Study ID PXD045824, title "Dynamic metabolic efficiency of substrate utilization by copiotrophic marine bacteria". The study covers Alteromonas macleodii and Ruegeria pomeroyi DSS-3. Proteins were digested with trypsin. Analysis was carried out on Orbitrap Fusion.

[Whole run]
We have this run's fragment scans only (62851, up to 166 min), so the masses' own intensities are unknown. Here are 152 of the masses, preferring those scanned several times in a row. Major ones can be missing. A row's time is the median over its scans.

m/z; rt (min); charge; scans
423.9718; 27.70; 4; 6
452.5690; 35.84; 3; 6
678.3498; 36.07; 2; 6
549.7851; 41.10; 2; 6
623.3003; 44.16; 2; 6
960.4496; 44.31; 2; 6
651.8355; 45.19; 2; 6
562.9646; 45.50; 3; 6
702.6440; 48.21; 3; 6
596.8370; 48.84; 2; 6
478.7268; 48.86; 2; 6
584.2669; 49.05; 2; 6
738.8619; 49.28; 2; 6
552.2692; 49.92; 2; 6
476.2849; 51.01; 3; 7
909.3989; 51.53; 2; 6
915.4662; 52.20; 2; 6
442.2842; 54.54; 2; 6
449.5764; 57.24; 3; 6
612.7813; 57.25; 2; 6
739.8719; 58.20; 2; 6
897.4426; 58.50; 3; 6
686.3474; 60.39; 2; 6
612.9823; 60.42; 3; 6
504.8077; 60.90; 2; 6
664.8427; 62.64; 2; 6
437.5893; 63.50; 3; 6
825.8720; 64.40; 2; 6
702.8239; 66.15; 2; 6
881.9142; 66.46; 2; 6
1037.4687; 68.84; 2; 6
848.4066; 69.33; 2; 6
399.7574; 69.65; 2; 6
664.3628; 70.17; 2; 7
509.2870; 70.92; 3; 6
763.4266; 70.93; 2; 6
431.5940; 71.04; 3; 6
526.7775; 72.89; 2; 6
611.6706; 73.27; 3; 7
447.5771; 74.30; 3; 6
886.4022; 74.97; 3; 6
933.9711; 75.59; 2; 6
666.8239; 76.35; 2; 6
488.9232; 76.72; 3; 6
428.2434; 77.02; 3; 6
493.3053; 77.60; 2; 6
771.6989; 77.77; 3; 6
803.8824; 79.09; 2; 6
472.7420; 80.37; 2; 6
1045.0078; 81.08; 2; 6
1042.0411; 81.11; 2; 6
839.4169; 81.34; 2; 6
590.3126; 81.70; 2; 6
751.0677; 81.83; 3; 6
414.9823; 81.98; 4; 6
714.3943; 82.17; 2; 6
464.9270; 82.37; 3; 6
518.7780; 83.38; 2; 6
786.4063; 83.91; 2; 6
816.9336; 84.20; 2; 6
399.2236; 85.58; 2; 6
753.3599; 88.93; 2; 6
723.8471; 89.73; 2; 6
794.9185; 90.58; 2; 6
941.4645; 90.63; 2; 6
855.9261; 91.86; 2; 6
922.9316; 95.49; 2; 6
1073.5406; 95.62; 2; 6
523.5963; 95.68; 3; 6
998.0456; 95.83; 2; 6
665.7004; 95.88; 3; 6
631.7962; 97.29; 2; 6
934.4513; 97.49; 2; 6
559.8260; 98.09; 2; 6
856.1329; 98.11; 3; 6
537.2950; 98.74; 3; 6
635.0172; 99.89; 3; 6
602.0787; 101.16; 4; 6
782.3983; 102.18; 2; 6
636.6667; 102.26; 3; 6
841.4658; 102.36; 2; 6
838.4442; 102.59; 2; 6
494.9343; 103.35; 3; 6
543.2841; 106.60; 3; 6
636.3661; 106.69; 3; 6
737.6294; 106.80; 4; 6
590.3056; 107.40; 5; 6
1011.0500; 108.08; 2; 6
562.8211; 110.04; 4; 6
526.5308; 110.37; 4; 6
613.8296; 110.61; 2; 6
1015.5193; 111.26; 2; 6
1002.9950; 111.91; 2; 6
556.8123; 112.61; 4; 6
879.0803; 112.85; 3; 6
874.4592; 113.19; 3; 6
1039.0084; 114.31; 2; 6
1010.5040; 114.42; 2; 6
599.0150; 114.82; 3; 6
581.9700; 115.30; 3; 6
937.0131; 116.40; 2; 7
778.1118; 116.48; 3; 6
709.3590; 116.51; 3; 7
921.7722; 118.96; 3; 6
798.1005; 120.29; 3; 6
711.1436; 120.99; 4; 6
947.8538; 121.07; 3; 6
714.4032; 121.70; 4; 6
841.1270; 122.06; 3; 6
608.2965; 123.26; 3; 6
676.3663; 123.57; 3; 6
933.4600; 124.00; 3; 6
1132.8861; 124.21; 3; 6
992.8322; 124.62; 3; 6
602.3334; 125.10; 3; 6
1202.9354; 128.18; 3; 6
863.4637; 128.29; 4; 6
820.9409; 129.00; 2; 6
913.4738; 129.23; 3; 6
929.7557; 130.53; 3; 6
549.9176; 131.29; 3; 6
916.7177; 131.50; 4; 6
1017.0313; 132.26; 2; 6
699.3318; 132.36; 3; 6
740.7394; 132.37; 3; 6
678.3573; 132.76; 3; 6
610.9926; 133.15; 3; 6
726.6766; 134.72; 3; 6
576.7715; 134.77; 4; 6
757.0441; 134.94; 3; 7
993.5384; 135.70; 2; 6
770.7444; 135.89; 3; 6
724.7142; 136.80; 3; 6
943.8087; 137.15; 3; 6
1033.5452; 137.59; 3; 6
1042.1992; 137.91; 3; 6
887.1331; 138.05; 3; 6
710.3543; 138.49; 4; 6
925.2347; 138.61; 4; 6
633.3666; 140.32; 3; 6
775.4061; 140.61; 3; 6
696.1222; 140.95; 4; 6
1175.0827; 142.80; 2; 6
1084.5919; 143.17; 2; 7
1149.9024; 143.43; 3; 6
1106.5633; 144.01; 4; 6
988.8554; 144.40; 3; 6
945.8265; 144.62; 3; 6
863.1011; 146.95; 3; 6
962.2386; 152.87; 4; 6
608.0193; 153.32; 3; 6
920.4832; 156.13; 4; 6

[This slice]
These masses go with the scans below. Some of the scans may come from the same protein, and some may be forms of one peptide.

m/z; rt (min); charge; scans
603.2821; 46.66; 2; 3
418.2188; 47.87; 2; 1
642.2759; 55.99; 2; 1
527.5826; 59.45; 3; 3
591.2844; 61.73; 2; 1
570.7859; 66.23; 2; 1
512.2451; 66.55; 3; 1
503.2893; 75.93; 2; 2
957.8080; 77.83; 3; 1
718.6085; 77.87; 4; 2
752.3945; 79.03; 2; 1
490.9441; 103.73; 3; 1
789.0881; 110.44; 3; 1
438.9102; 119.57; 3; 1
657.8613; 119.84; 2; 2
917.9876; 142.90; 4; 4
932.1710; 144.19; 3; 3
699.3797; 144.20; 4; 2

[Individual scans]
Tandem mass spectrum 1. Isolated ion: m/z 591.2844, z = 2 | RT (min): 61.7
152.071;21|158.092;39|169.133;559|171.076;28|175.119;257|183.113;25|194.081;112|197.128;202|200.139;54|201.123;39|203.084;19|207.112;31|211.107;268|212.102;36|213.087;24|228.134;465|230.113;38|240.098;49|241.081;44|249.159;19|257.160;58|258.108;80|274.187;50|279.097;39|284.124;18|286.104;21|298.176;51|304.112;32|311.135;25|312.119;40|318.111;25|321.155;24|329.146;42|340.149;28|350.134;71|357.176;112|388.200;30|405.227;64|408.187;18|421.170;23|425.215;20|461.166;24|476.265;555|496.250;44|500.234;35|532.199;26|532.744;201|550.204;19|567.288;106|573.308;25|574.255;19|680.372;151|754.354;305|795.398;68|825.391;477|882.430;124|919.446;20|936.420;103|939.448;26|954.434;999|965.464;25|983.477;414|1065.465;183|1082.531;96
What each peak is: 158.092 (y1-NH3), 175.119 (y1), 200.139 (a2), 203.084 (internal AM), 211.107 (b2-NH3), 228.134 (b2), 230.113 (internal QE-CO), 240.098 (internal QE-H2O), 257.160 (y2-NH3), 258.108 (internal QE), 274.187 (y2), 279.097 (internal YD), 311.135 (internal QEA-H2O), 318.111 (internal DAM), 329.146 (internal QEA), 340.149 (b3-NH3), 350.134 (internal AYD), 357.176 (b3), 388.200 (y3-NH3), 405.227 (y3), 421.170 (internal AYDA), 476.265 (y4), 532.744 (y9-H2O²⁺), 574.255 (b5-NH3), 754.354 (y6), 825.391 (y7), 936.420 (y8-H2O), 954.434 (y8), 1065.465 (y9-NH3)
Proposed peptide: VQEAYDAMVR [very strong, 99%]
Source protein: 2,3-bisphosphoglycerate-independent phosphoglycerate mutase (gpmI, Q5LLW1)
Probably mixed in: PVTSDIAASYR [z=2] - 197.128 (b2), 298.176 (b3), 425.215 (y3), 496.250 (y4), 500.234 (b5), 567.288 (y5), 680.372 (y6), 795.398 (y7), 882.430 (y8), 983.477 (y9)

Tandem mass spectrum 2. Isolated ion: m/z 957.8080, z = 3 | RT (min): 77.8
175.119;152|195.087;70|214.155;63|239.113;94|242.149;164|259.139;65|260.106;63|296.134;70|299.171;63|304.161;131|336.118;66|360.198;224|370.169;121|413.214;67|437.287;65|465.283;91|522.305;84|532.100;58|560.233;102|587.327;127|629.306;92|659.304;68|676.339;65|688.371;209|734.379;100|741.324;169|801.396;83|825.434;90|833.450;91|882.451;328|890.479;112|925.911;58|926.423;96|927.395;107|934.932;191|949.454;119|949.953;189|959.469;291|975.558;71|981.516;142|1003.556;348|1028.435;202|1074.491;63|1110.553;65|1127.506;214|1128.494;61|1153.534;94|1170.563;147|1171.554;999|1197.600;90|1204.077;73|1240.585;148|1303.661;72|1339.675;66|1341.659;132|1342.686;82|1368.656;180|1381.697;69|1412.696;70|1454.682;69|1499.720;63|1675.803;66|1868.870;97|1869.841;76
What each peak is: 175.119 (y1), 296.134 (internal THG), 299.171 (internal IGAG), 360.198 (y4), 370.169 (internal PSGQ), 413.214 (y8²⁺), 437.287 (a4), 465.283 (b4), 522.305 (b5), 587.327 (y6), 688.371 (y7), 734.379 (b7), 825.434 (y8), 833.450 (b8), 882.451 (y9), 890.479 (b9), 926.423 (y19-NH3²⁺), 934.932 (y19²⁺), 975.558 (a10), 981.516 (y10), 1003.556 (b10), 1110.553 (y11), 1197.600 (y12), 1204.077 (y25²⁺), 1368.656 (y14), 1499.720 (y15), 1868.870 (y19)
Proposed peptide: LITHGPDVGLPSGQMGNSEVGHTNIGAGR [very strong, 99%]
Source protein: 2,3-bisphosphoglycerate-independent phosphoglycerate mutase (gpmI, Q5LLW1)
Probably mixed in: VAAMQAGIPNGTPAMNVNR [z=2] - 242.149 (b3), 629.306 (b7), 959.469 (y9), 1170.563 (y11)

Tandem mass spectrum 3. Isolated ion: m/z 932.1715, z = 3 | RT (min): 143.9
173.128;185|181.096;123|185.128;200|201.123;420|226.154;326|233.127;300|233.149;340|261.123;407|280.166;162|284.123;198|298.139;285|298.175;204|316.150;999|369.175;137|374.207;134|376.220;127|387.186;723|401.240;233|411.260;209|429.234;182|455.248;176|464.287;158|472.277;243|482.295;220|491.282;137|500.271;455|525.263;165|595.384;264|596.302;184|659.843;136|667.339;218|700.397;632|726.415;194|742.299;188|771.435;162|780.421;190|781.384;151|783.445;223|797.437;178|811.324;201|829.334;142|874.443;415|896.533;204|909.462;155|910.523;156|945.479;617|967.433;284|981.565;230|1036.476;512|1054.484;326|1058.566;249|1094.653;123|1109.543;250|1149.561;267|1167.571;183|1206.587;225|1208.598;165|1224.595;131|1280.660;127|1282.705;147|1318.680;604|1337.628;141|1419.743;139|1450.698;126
What each peak is: 173.128 (a2), 201.123 (b2), 233.149 (y2), 280.166 (internal PTV-H2O), 298.139 (b3-H2O), 298.175 (internal PTV), 316.150 (b3), 387.186 (internal SDLA), 401.240 (a4), 411.260 (internal PTVL), 429.234 (b4), 472.277 (a5), 482.295 (internal PTVLA), 500.271 (b5), 595.384 (internal PTVLAL), 797.437 (b8), 910.523 (b9), 981.565 (b10), 1094.653 (b11), 1282.705 (b13)
Proposed peptide: LSDLAPTVLALMGLPKPPEMTGESLIT [strong, 90%]
Source protein: 2,3-bisphosphoglycerate-independent phosphoglycerate mutase (gpmI, Q5LLW1)

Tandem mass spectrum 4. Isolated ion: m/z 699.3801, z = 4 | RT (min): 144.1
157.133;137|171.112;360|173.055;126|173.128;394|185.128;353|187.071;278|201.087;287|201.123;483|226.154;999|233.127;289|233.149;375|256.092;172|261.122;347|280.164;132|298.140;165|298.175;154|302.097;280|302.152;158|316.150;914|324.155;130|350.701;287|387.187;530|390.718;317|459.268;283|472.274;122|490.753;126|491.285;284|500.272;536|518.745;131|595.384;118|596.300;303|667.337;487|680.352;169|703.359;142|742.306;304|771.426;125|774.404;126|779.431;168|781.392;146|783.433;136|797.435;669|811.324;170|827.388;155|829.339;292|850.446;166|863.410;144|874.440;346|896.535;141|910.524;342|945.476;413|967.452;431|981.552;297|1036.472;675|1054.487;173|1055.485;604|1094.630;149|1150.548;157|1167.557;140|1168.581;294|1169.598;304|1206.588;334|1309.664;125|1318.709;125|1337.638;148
The same neutral mass as scan 3, in a different charge state and at about the same time. The peaks in common include scan 3's b2, b3, b5, b8, b9, b10, b11 and y2.
What each peak is: 173.128 (a2), 201.123 (b2), 233.149 (y2), 280.164 (internal PTV-H2O), 298.140 (b3-H2O), 298.175 (internal PTV), 302.152 (internal LMG), 316.150 (b3), 324.155 (internal PPE), 387.187 (internal SDLA), 472.274 (a5), 500.272 (b5), 595.384 (internal PTVLAL), 680.352 (b7-H2O), 779.431 (b8-H2O), 797.435 (b8), 910.524 (b9), 981.552 (b10), 1094.630 (b11)
Proposed peptide: LSDLAPTVLALMGLPKPPEMTGESLIT [strong, 90%]
Source protein: 2,3-bisphosphoglycerate-independent phosphoglycerate mutase (gpmI, Q5LLW1)

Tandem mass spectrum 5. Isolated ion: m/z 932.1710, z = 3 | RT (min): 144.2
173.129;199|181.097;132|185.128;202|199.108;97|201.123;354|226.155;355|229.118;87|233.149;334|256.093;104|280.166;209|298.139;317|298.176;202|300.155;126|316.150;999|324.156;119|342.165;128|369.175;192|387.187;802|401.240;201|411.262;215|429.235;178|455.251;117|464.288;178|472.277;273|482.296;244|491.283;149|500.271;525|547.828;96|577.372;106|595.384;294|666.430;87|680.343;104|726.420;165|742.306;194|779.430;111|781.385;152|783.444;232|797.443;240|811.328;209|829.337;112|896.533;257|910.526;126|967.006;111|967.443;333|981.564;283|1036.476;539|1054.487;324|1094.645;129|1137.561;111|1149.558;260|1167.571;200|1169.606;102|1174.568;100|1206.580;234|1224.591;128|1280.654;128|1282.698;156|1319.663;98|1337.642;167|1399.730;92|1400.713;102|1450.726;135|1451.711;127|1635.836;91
Same neutral mass as scan 4, in a different charge state and at about the same time. Recurring here: that scan's b2, b3, b5, b8, b9, b10, b11 and y2.
What each peak is: 173.129 (a2), 201.123 (b2), 233.149 (y2), 280.166 (internal PTV-H2O), 298.139 (b3-H2O), 298.176 (internal PTV), 300.155 (internal DLA), 316.150 (b3), 324.156 (internal PPE), 387.187 (internal SDLA), 401.240 (a4), 411.262 (internal PTVL), 429.235 (b4), 472.277 (a5), 482.296 (internal PTVLA), 500.271 (b5), 595.384 (internal PTVLAL), 680.343 (internal PKPPEM), 779.430 (b8-H2O), 797.443 (b8), 910.526 (b9), 981.564 (b10), 1094.645 (b11), 1174.568 (y11), 1282.698 (b13)
Proposed peptide: LSDLAPTVLALMGLPKPPEMTGESLIT [strong, 90%]
Source protein: 2,3-bisphosphoglycerate-independent phosphoglycerate mutase (gpmI, Q5LLW1)

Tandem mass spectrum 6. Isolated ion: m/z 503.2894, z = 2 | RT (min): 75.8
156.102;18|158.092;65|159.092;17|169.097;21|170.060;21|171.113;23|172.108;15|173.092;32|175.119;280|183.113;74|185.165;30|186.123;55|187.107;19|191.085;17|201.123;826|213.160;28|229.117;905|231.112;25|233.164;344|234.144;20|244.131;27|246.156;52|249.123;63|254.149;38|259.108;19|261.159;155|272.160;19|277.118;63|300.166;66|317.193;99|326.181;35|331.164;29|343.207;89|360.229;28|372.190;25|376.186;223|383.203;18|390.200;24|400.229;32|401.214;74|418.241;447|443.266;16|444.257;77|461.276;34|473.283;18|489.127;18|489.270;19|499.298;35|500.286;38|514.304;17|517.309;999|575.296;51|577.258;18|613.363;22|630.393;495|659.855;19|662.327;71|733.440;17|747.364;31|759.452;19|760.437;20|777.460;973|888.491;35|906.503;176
What each peak is: 158.092 (y1-NH3), 173.092 (internal TA), 175.119 (y1), 185.165 (internal IV-CO), 201.123 (a2), 213.160 (internal IV), 229.117 (b2), 233.164 (internal FI-CO), 244.131 (internal TAA), 246.156 (y2), 249.123 (internal EF-CO), 254.149 (internal VTA-H2O), 259.108 (internal EF-H2O), 261.159 (internal FI), 272.160 (internal VTA), 277.118 (internal EF), 300.166 (y3-NH3), 317.193 (y3), 360.229 (internal FIV), 372.190 (internal EFI-H2O), 376.186 (b3), 390.200 (internal EFI), 400.229 (y4-H2O), 401.214 (y4-NH3), 418.241 (y4), 461.276 (a4), 489.270 (b4), 499.298 (y5-H2O), 500.286 (y5-NH3), 517.309 (y5), 613.363 (y6-NH3), 630.393 (y6), 759.452 (y7-H2O), 777.460 (y7), 888.491 (y8-H2O), 906.503 (y8)
Proposed peptide: VEFIVTAAR [very strong, 99%]
Source protein: Endoribonuclease L-PSP family protein (SPO2000, Q5LRX1)

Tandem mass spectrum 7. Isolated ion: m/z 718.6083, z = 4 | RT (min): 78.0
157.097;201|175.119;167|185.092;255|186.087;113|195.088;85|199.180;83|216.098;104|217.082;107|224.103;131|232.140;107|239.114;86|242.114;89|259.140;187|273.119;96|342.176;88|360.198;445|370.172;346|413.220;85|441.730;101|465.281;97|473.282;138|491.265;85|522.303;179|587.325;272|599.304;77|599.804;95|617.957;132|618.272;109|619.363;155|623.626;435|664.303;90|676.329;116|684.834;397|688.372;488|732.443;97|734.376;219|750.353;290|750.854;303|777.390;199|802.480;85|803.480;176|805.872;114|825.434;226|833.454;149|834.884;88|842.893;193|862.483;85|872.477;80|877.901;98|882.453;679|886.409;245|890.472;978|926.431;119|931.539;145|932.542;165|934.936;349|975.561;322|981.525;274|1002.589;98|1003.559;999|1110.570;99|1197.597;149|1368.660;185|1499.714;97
The same neutral mass as scan 2, at another charge and at about the same time. The peaks in common include that scan's y8²⁺, y9, y10, y11, y12, y14, y15 and y19²⁺.
What each peak is: 157.097 (internal VG), 175.119 (y1), 185.092 (internal PS), 186.087 (internal GQ), 195.088 (internal HG), 199.180 (a2), 216.098 (internal TN), 217.082 (internal SE), 224.103 (internal PSG-H2O), 232.140 (y2), 239.114 (internal TH), 242.114 (internal PSG), 273.119 (internal SGQ), 360.198 (y4), 370.172 (internal PSGQ), 413.220 (y8²⁺), 441.730 (y9²⁺), 465.281 (b4), 473.282 (y5), 491.265 (y10²⁺), 522.303 (b5), 587.325 (y6), 599.304 (y12²⁺), 599.804 (y12²⁺ 13C), 623.626 (y19³⁺), 684.834 (y14²⁺), 688.372 (y7), 734.376 (b7), 750.353 (y15²⁺), 750.854 (y15²⁺ 13C), 805.872 (y16-NH3²⁺), 825.434 (y8), 833.454 (b8), 842.893 (y17²⁺), 862.483 (a9), 877.901 (y18-NH3²⁺), 882.453 (y9), 886.409 (y18²⁺), 890.472 (b9), 926.431 (y19-NH3²⁺), 934.936 (y19²⁺), 975.561 (a10), 981.525 (y10), 1003.559 (b10), 1110.570 (y11), 1197.597 (y12), 1368.660 (y14), 1499.714 (y15)
Proposed peptide: LITHGPDVGLPSGQMGNSEVGHTNIGAGR [very strong, 99%]
Source protein: 2,3-bisphosphoglycerate-independent phosphoglycerate mutase (gpmI, Q5LLW1)

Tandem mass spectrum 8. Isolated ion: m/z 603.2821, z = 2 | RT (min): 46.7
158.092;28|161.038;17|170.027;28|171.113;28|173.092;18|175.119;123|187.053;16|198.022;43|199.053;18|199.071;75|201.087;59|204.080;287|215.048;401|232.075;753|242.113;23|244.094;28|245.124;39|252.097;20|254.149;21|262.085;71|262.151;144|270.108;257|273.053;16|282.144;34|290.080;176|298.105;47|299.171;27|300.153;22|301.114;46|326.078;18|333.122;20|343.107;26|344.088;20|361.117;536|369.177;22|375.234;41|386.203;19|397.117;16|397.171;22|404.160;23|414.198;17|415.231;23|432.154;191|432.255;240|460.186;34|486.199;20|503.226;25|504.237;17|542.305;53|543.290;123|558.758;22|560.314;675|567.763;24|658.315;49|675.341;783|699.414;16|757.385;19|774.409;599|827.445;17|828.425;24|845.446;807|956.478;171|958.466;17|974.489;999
What each peak is: 158.092 (y1-NH3), 171.113 (internal AV), 173.092 (internal EA-CO), 175.119 (y1), 201.087 (internal EA), 204.080 (a2), 232.075 (b2), 244.094 (internal DQ), 245.124 (y2-NH3), 262.085 (internal C(+57.02)E-CO), 262.151 (y2), 282.144 (internal EAV-H2O), 290.080 (internal C(+57.02)E), 299.171 (internal QGL), 300.153 (internal EAV), 301.114 (internal DQG), 333.122 (a3), 343.107 (b3-H2O), 361.117 (b3), 375.234 (y3), 386.203 (internal QGLS), 404.160 (a4), 414.198 (internal AVDQ), 415.231 (y4-NH3), 432.154 (b4), 432.255 (y4), 460.186 (internal C(+57.02)EAV), 542.305 (y5-H2O), 543.290 (y5-NH3), 558.758 (y10-H2O²⁺), 560.314 (y5), 567.763 (y10²⁺), 658.315 (y6-NH3), 675.341 (y6), 757.385 (y7-NH3), 774.409 (y7), 828.425 (y8-NH3), 845.446 (y8), 956.478 (y9-H2O), 974.489 (y9)
Proposed peptide: AC(+57.02)EAVDQGLSR [very strong, 99%]
Source protein: 2,3-bisphosphoglycerate-independent phosphoglycerate mutase (gpmI, Q5LLW1)

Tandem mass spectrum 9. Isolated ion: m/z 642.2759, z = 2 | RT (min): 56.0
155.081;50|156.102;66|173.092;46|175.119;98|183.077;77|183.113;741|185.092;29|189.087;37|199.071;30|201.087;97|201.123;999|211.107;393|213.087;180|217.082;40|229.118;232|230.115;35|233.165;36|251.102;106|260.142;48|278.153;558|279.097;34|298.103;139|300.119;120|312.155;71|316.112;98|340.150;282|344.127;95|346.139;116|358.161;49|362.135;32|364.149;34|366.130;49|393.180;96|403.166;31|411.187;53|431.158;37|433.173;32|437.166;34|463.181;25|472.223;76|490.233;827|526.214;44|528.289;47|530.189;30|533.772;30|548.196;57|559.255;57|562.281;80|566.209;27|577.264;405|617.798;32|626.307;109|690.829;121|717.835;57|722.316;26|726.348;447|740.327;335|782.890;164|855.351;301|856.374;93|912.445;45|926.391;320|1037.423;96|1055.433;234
What each peak is: 173.092 (internal EA-CO), 183.077 (internal EA-H2O), 185.092 (internal SP), 201.087 (internal EA), 201.123 (a2), 211.107 (b2-H2O), 213.087 (internal PD), 229.118 (b2), 251.102 (internal YS), 260.142 (y2-H2O), 278.153 (y2), 279.097 (internal DY), 298.103 (internal EAD-H2O), 300.119 (internal SPD), 316.112 (internal EAD), 340.150 (b3-H2O), 344.127 (internal PDM), 358.161 (b3), 366.130 (internal DYS), 393.180 (y3), 411.187 (b4-H2O), 431.158 (internal SPDM), 437.166 (internal ADYS), 463.181 (internal DYSP), 472.223 (y4-H2O), 490.233 (y4), 526.214 (b5-H2O), 559.255 (y5-H2O), 577.264 (y5), 722.316 (y6-H2O), 740.327 (y6), 855.351 (y7), 926.391 (y8), 1037.423 (y9-H2O), 1055.433 (y9)
Proposed peptide: EVEADYSPDMK [very strong, 99%]
Source protein: DUF1737 domain-containing protein (SPO0354, Q5LXD6)

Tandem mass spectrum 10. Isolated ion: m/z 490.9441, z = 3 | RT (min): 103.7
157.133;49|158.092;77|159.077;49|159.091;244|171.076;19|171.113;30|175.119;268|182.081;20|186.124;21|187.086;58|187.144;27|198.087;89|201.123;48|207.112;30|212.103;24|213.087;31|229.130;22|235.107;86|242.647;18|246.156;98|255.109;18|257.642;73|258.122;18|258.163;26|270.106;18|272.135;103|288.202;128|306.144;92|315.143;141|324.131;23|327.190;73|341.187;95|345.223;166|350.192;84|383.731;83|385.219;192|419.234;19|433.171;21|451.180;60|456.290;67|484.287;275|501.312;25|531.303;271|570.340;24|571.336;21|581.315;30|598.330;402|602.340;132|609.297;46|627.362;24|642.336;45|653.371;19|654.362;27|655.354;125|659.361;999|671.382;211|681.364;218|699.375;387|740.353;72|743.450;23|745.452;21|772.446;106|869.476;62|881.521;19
What each peak is: 158.092 (y1-NH3), 159.091 (imm(W)), 171.113 (internal LG), 175.119 (y1), 229.130 (y2-NH3), 242.647 (b4²⁺), 246.156 (y2), 255.109 (b2-NH3), 257.642 (y4-NH3²⁺), 258.122 (internal AW), 272.135 (b2), 315.143 (internal GAW), 341.187 (b6-H2O²⁺), 345.223 (y3), 350.192 (b6²⁺), 385.219 (b3), 456.290 (a4), 484.287 (b4), 531.303 (y4), 598.330 (b5), 602.340 (y5), 642.336 (y6-NH3), 659.361 (y6), 671.382 (a6), 681.364 (b6-H2O), 699.375 (b6), 772.446 (y7), 869.476 (b8)
Proposed peptide: RDIVNTLGAWVAR [very strong, 99%]
Source protein: 2,3-bisphosphoglycerate-independent phosphoglycerate mutase (gpmI, Q5LLW1)

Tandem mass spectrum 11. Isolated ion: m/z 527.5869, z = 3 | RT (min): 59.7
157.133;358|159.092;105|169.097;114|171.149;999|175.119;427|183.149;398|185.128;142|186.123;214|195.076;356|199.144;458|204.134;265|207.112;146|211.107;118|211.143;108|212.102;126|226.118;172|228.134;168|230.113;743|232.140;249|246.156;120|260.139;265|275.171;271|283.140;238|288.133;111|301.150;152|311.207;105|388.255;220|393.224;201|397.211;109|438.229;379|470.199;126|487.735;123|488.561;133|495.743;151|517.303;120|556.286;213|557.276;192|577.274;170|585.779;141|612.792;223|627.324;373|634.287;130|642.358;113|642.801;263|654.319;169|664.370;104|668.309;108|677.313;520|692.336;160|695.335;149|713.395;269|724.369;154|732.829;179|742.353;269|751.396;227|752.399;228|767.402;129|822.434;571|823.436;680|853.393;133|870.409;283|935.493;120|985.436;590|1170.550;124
What each peak is: 175.119 (y1), 211.107 (b2-NH3), 228.134 (b2), 232.140 (y2), 438.229 (y8²⁺), 495.743 (y9²⁺), 557.276 (y5-NH3), 577.274 (y10²⁺), 612.792 (y11²⁺), 668.309 (y12-H2O²⁺), 677.313 (y12²⁺), 732.829 (y13-NH3²⁺)
Proposed peptide: VQEAYDAMVRGEGR [very strong, 99%]
Source protein: 2,3-bisphosphoglycerate-independent phosphoglycerate mutase (gpmI, Q5LLW1)
Probably mixed in: TQASFELAGK [z=2] - 204.134 (y2), 230.113 (b2), 275.171 (y3), 301.150 (b3), 388.255 (y4), 664.370 (y6), 751.396 (y7), 822.434 (y8)

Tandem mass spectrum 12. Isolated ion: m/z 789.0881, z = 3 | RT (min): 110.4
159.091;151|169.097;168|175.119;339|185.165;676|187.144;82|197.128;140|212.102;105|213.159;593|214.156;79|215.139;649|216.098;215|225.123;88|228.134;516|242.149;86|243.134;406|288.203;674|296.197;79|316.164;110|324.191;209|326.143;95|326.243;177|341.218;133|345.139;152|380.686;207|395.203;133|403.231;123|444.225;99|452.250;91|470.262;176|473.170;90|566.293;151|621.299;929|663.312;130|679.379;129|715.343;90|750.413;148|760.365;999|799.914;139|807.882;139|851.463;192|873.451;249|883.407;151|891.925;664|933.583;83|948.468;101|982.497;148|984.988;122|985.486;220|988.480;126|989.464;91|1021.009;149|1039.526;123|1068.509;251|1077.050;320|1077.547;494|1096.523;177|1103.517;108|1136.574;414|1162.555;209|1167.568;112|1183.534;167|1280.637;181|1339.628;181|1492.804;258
What each peak is: 175.119 (y1), 185.165 (a2), 213.159 (b2), 288.203 (y2), 326.243 (b3), 380.686 (y6²⁺), 403.231 (y3), 473.170 (internal PMED), 663.312 (y5), 760.365 (y6), 873.451 (y7), 933.583 (b9), 984.988 (y17²⁺), 985.486 (y17²⁺ 13C), 988.480 (y8), 1039.526 (b19²⁺), 1077.050 (y19²⁺), 1077.547 (y19²⁺ 13C), 1492.804 (b14)
Proposed peptide: LVLAPRPVSLSEDDLPMEDLR [very strong, 99%]
Source protein: SPOR domain-containing protein (SPO2503, Q5LQI7)
Probably mixed in: SQEWFDNPNNPGMTALYVER [z=3] - 216.098 (b2), 345.139 (b3), 566.293 (y4), 679.379 (y5), 750.413 (y6), 851.463 (y7), 982.497 (y8), 1136.574 (y10)

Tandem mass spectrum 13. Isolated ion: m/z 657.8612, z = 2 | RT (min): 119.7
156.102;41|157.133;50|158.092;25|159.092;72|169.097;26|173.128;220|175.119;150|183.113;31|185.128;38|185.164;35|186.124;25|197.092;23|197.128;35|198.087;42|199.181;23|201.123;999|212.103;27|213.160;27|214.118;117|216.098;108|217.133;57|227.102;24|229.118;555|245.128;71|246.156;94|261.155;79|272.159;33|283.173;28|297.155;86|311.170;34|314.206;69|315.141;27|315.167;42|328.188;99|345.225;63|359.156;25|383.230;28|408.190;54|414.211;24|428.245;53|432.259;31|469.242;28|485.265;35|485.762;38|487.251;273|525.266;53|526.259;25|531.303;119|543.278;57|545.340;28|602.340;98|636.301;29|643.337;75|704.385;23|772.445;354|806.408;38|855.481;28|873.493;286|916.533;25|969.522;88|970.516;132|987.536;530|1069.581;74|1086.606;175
Relative to scan 10, the neutral mass is about 156.10 Da lighter. Recurring here: that scan's y1, y2, y3, y4, y5 and y7. Shifted by that mass: scan 10's b3 to 229.118 (b2 here), b4 to 328.188 (b3 here), b6 to 543.278 (b5 here).
What each peak is: 158.092 (y1-NH3), 159.092 (imm(W)), 175.119 (y1), 185.164 (internal IV-CO), 186.124 (internal VN-CO), 198.087 (internal NT-H2O), 201.123 (a2), 213.160 (internal IV), 214.118 (internal VN), 216.098 (internal NT), 229.118 (b2), 246.156 (y2), 272.159 (internal TLG), 297.155 (internal VNT-H2O), 315.167 (internal VNT), 328.188 (b3), 345.225 (y3), 414.211 (internal GAWV), 428.245 (y8-H2O²⁺), 485.265 (y9-H2O²⁺), 485.762 (y9-NH3²⁺), 525.266 (b5-H2O), 531.303 (y4), 543.278 (b5), 602.340 (y5), 772.445 (y7), 855.481 (y8-H2O), 873.493 (y8), 969.522 (y9-H2O), 987.536 (y9), 1086.606 (y10)
Proposed peptide: DIVNTLGAWVAR [very strong, 99%]
Source protein: 2,3-bisphosphoglycerate-independent phosphoglycerate mutase (gpmI, Q5LLW1)

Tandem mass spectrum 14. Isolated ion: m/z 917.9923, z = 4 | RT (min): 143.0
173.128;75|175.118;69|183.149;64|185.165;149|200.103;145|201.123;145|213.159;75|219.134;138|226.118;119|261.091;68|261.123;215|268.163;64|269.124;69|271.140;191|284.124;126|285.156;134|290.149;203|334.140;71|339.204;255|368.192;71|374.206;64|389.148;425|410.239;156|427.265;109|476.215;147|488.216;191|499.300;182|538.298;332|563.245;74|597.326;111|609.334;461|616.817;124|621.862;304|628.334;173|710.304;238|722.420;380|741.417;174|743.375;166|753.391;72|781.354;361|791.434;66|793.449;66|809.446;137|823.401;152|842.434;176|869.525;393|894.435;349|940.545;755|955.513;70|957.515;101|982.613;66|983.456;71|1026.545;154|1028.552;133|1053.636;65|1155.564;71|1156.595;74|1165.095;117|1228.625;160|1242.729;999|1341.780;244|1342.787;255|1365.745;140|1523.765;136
What each peak is: 261.091 (b2), 285.156 (internal QGV), 374.206 (internal PYL), 389.148 (b3), 488.216 (b4), 621.862 (y10²⁺), 869.525 (y7), 957.515 (y18²⁺), 982.613 (y8), 983.456 (b9-H2O), 1155.564 (b23-H2O²⁺), 1228.625 (b11), 1242.729 (y10), 1341.780 (y11), 1342.787 (y11 13C)
Proposed peptide: MEQVLGDIDKVILDGEGSGSQGVVPYLPLNELRK [strong, 85%] / other [very weak, 15%]
Source protein: Protein HflK (SPO1329, Q5LTT3)

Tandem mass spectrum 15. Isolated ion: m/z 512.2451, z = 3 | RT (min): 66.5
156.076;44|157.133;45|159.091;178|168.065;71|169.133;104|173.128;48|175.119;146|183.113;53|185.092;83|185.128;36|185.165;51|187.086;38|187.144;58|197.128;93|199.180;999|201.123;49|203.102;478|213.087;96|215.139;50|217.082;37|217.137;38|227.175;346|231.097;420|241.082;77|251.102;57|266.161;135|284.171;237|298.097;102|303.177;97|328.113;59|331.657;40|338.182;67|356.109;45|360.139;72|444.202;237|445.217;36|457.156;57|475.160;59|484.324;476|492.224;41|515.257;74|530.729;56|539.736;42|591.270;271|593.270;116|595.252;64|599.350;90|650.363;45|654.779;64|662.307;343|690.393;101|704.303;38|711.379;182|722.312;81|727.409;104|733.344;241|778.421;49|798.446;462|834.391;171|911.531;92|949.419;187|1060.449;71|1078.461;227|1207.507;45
What each peak is: 187.144 (internal LT-CO), 197.128 (internal LT-H2O), 199.180 (a2), 203.102 (internal TE-CO), 213.087 (internal TE-H2O), 215.139 (internal LT), 217.082 (internal DT), 227.175 (b2), 231.097 (internal TE), 266.161 (y2-H2O), 284.171 (y2), 298.097 (internal C(+57.02)H), 331.657 (y5²⁺), 360.139 (internal TEE), 444.202 (y3), 530.729 (y9-H2O²⁺), 539.736 (y9²⁺), 591.270 (y4), 595.252 (y10-H2O²⁺), 654.779 (y11²⁺), 662.307 (y5), 733.344 (y6), 834.391 (y7), 949.419 (y8), 1060.449 (y9-H2O), 1078.461 (y9), 1207.507 (y10)
Proposed peptide: LLTEEDTAAFC(+57.02)HK [very strong, 99%]
Source protein: DUF1737 domain-containing protein (SPO0354, Q5LXD6)
Probably mixed in: ILAQDPVLR [z=2] - 175.119 (y1), 484.324 (y4), 599.350 (y5), 727.409 (y6), 798.446 (y7), 911.531 (y8)

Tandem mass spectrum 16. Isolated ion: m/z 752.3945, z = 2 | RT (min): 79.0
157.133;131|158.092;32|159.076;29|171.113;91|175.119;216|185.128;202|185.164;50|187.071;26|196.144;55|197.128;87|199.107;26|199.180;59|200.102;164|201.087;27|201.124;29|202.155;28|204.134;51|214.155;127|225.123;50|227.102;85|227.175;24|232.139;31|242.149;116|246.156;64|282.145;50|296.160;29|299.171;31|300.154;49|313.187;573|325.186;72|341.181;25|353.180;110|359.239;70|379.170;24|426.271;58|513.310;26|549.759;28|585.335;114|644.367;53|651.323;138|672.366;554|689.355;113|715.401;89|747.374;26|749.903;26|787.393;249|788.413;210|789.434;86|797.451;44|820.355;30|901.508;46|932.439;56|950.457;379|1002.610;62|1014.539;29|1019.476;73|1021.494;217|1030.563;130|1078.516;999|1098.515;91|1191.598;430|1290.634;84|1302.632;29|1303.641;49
What each peak is: 157.133 (a2), 158.092 (y1-NH3), 171.113 (internal LG), 175.119 (y1), 185.128 (b2), 199.107 (internal PE-CO), 200.102 (internal AQ), 214.155 (internal QL-CO), 227.102 (internal PE), 242.149 (internal QL), 246.156 (y2), 296.160 (b3-NH3), 299.171 (internal QLG), 313.187 (b3), 359.239 (y3), 426.271 (b4), 585.335 (y5), 651.323 (y12-H2O²⁺), 672.366 (y6), 787.393 (y7), 932.439 (y8-H2O), 950.457 (y8), 1021.494 (y9), 1078.516 (y10), 1191.598 (y11), 1302.632 (y12-NH3)
Proposed peptide: LAQLGAYDSPEIAR [very strong, 99%]
Source protein: SPOR domain-containing protein (SPO2503, Q5LQI7)

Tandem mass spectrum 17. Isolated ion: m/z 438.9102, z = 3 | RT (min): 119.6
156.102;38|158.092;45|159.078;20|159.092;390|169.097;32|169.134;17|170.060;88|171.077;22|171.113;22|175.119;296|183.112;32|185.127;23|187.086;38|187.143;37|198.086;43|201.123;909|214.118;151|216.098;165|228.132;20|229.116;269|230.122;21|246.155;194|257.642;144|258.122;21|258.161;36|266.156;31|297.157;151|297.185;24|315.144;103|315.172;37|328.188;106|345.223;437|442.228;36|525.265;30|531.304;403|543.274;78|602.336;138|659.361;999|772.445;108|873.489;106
The same neutral mass as scan 13, at another charge and at about the same time. Shared peaks include scan 13's b5, y1, y2, y3, y4, y5, y7 and y8.
What each peak is: 158.092 (y1-NH3), 159.092 (imm(W)), 171.113 (internal LG), 175.119 (y1), 198.086 (internal NT-H2O), 201.123 (a2), 214.118 (internal VN), 216.098 (internal NT), 229.116 (b2), 246.155 (y2), 257.642 (y4-NH3²⁺), 258.122 (internal AW), 266.156 (y4²⁺), 315.144 (internal GAW), 328.188 (b3), 345.223 (y3), 442.228 (b4), 525.265 (b5-H2O), 531.304 (y4), 543.274 (b5), 602.336 (y5), 659.361 (y6), 772.445 (y7), 873.489 (y8)
Proposed peptide: DIVNTLGAWVAR [very strong, 99%]
Source protein: 2,3-bisphosphoglycerate-independent phosphoglycerate mutase (gpmI, Q5LLW1)

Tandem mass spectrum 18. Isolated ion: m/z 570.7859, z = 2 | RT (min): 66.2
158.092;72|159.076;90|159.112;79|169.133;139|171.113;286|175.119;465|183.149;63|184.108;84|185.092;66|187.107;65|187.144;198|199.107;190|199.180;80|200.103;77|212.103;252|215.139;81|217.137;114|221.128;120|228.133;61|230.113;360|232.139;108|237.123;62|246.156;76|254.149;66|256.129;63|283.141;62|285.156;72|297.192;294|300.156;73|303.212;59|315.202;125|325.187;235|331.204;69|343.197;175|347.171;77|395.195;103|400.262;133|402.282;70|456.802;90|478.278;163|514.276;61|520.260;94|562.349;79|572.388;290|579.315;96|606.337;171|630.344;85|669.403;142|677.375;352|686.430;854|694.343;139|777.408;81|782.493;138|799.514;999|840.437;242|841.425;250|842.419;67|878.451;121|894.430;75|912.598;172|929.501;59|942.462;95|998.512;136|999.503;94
What each peak is: 171.113 (a2), 199.107 (b2), 300.156 (b3), 395.195 (y3), 520.260 (y9²⁺), 579.315 (y5), 630.344 (y6-CH4SO), 694.343 (y6), 942.462 (y8)
Proposed peptide: TPTFDAIM(+15.99)TK [strong, 90%]
Source protein: 2,3-bisphosphoglycerate-independent phosphoglycerate mutase (gpmI, Q5LLW1)
Probably mixed in: AGTIINGLVKR [z=2] - 175.119 (y1), 230.113 (b3), 303.212 (y2), 343.197 (b4), 402.282 (y3), 572.388 (y5), 686.430 (y6), 799.514 (y7), 912.598 (y8)

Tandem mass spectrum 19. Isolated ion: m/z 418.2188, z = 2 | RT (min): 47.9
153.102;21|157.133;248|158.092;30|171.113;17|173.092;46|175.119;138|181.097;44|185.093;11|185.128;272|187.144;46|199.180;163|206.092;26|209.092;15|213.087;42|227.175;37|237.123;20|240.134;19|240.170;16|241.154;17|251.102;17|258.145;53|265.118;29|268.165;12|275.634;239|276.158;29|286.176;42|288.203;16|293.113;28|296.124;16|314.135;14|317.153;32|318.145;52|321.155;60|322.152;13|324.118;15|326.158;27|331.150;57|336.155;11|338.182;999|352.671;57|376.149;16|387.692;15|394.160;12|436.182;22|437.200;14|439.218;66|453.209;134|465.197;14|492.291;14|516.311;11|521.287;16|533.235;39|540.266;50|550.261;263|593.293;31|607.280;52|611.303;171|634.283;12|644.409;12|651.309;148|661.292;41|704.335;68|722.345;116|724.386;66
What each peak is: 157.133 (a2), 158.092 (y1-NH3), 173.092 (internal AT), 175.119 (y1), 185.093 (internal PD-CO), 185.128 (b2), 213.087 (internal PD), 268.165 (b3-H2O), 275.634 (y4²⁺), 286.176 (b3), 296.124 (internal TPD-H2O), 314.135 (internal TPD), 317.153 (y5-H2O²⁺), 321.155 (y2-NH3), 326.158 (y5²⁺), 338.182 (y2), 352.671 (y6-H2O²⁺), 376.149 (internal PDY), 436.182 (y3-NH3), 453.209 (y3), 533.235 (y4-NH3), 550.261 (y4), 634.283 (y5-NH3), 651.309 (y5), 704.335 (y6-H2O), 722.345 (y6)
Proposed peptide: LATPDYR [very strong, 99%]
Source protein: Endoribonuclease L-PSP family protein (SPO2000, Q5LRX1)

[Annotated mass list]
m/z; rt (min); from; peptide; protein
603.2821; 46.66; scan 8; AC(+57.02)EAVDQGLSR; gpmI
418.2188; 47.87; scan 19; LATPDYR; Endoribonuclease L-PSP family protein (Q5LRX1)
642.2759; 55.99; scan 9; EVEADYSPDMK; DUF1737 domain-containing protein (Q5LXD6)
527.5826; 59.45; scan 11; VQEAYDAMVRGEGR; gpmI
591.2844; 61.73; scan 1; VQEAYDAMVR; gpmI
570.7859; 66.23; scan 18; TPTFDAIM(+15.99)TK; gpmI
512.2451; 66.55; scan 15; LLTEEDTAAFC(+57.02)HK; DUF1737 domain-containing protein (Q5LXD6)
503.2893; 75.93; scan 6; VEFIVTAAR; Endoribonuclease L-PSP family protein (Q5LRX1)
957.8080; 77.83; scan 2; LITHGPDVGLPSGQMGNSEVGHTNIGAGR; gpmI
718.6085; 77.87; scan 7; LITHGPDVGLPSGQMGNSEVGHTNIGAGR; gpmI
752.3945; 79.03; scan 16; LAQLGAYDSPEIAR; SPOR domain-containing protein (Q5LQI7)
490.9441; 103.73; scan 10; RDIVNTLGAWVAR; gpmI
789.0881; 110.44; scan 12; LVLAPRPVSLSEDDLPMEDLR; SPOR domain-containing protein (Q5LQI7)
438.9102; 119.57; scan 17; DIVNTLGAWVAR; gpmI
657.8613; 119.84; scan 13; DIVNTLGAWVAR; gpmI
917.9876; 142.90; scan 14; MEQVLGDIDKVILDGEGSGSQGVVPYLPLNELRK; Protein HflK (Q5LTT3)
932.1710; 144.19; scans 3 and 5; LSDLAPTVLALMGLPKPPEMTGESLIT; gpmI
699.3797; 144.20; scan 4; LSDLAPTVLALMGLPKPPEMTGESLIT; gpmI

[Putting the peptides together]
- Scans 1, 2, 3, 4, 5, 7, 8, 10, 11, 13, 17 and 18: 8 peptides of 2,3-bisphosphoglycerate-independent phosphoglycerate mutase (gpmI, Q5LLW1). These scans cover residues 31-40, 46-74, 196-209, 305-317, 410-420 and 479-505 of its 505 residues.
- Scans 6 and 19: 2 peptides of Endoribonuclease L-PSP family protein (SPO2000, Q5LRX1). These scans cover residues 100-115 of its 117 residues.
- Scans 9 and 15: 2 peptides of DUF1737 domain-containing protein (SPO0354, Q5LXD6). These scans cover residues 7-19 and 54-64 of its 68 residues.
- Scans 12 and 16: 2 peptides of SPOR domain-containing protein (SPO2503, Q5LQI7). These scans cover residues 174-194 and 330-343 of its 408 residues.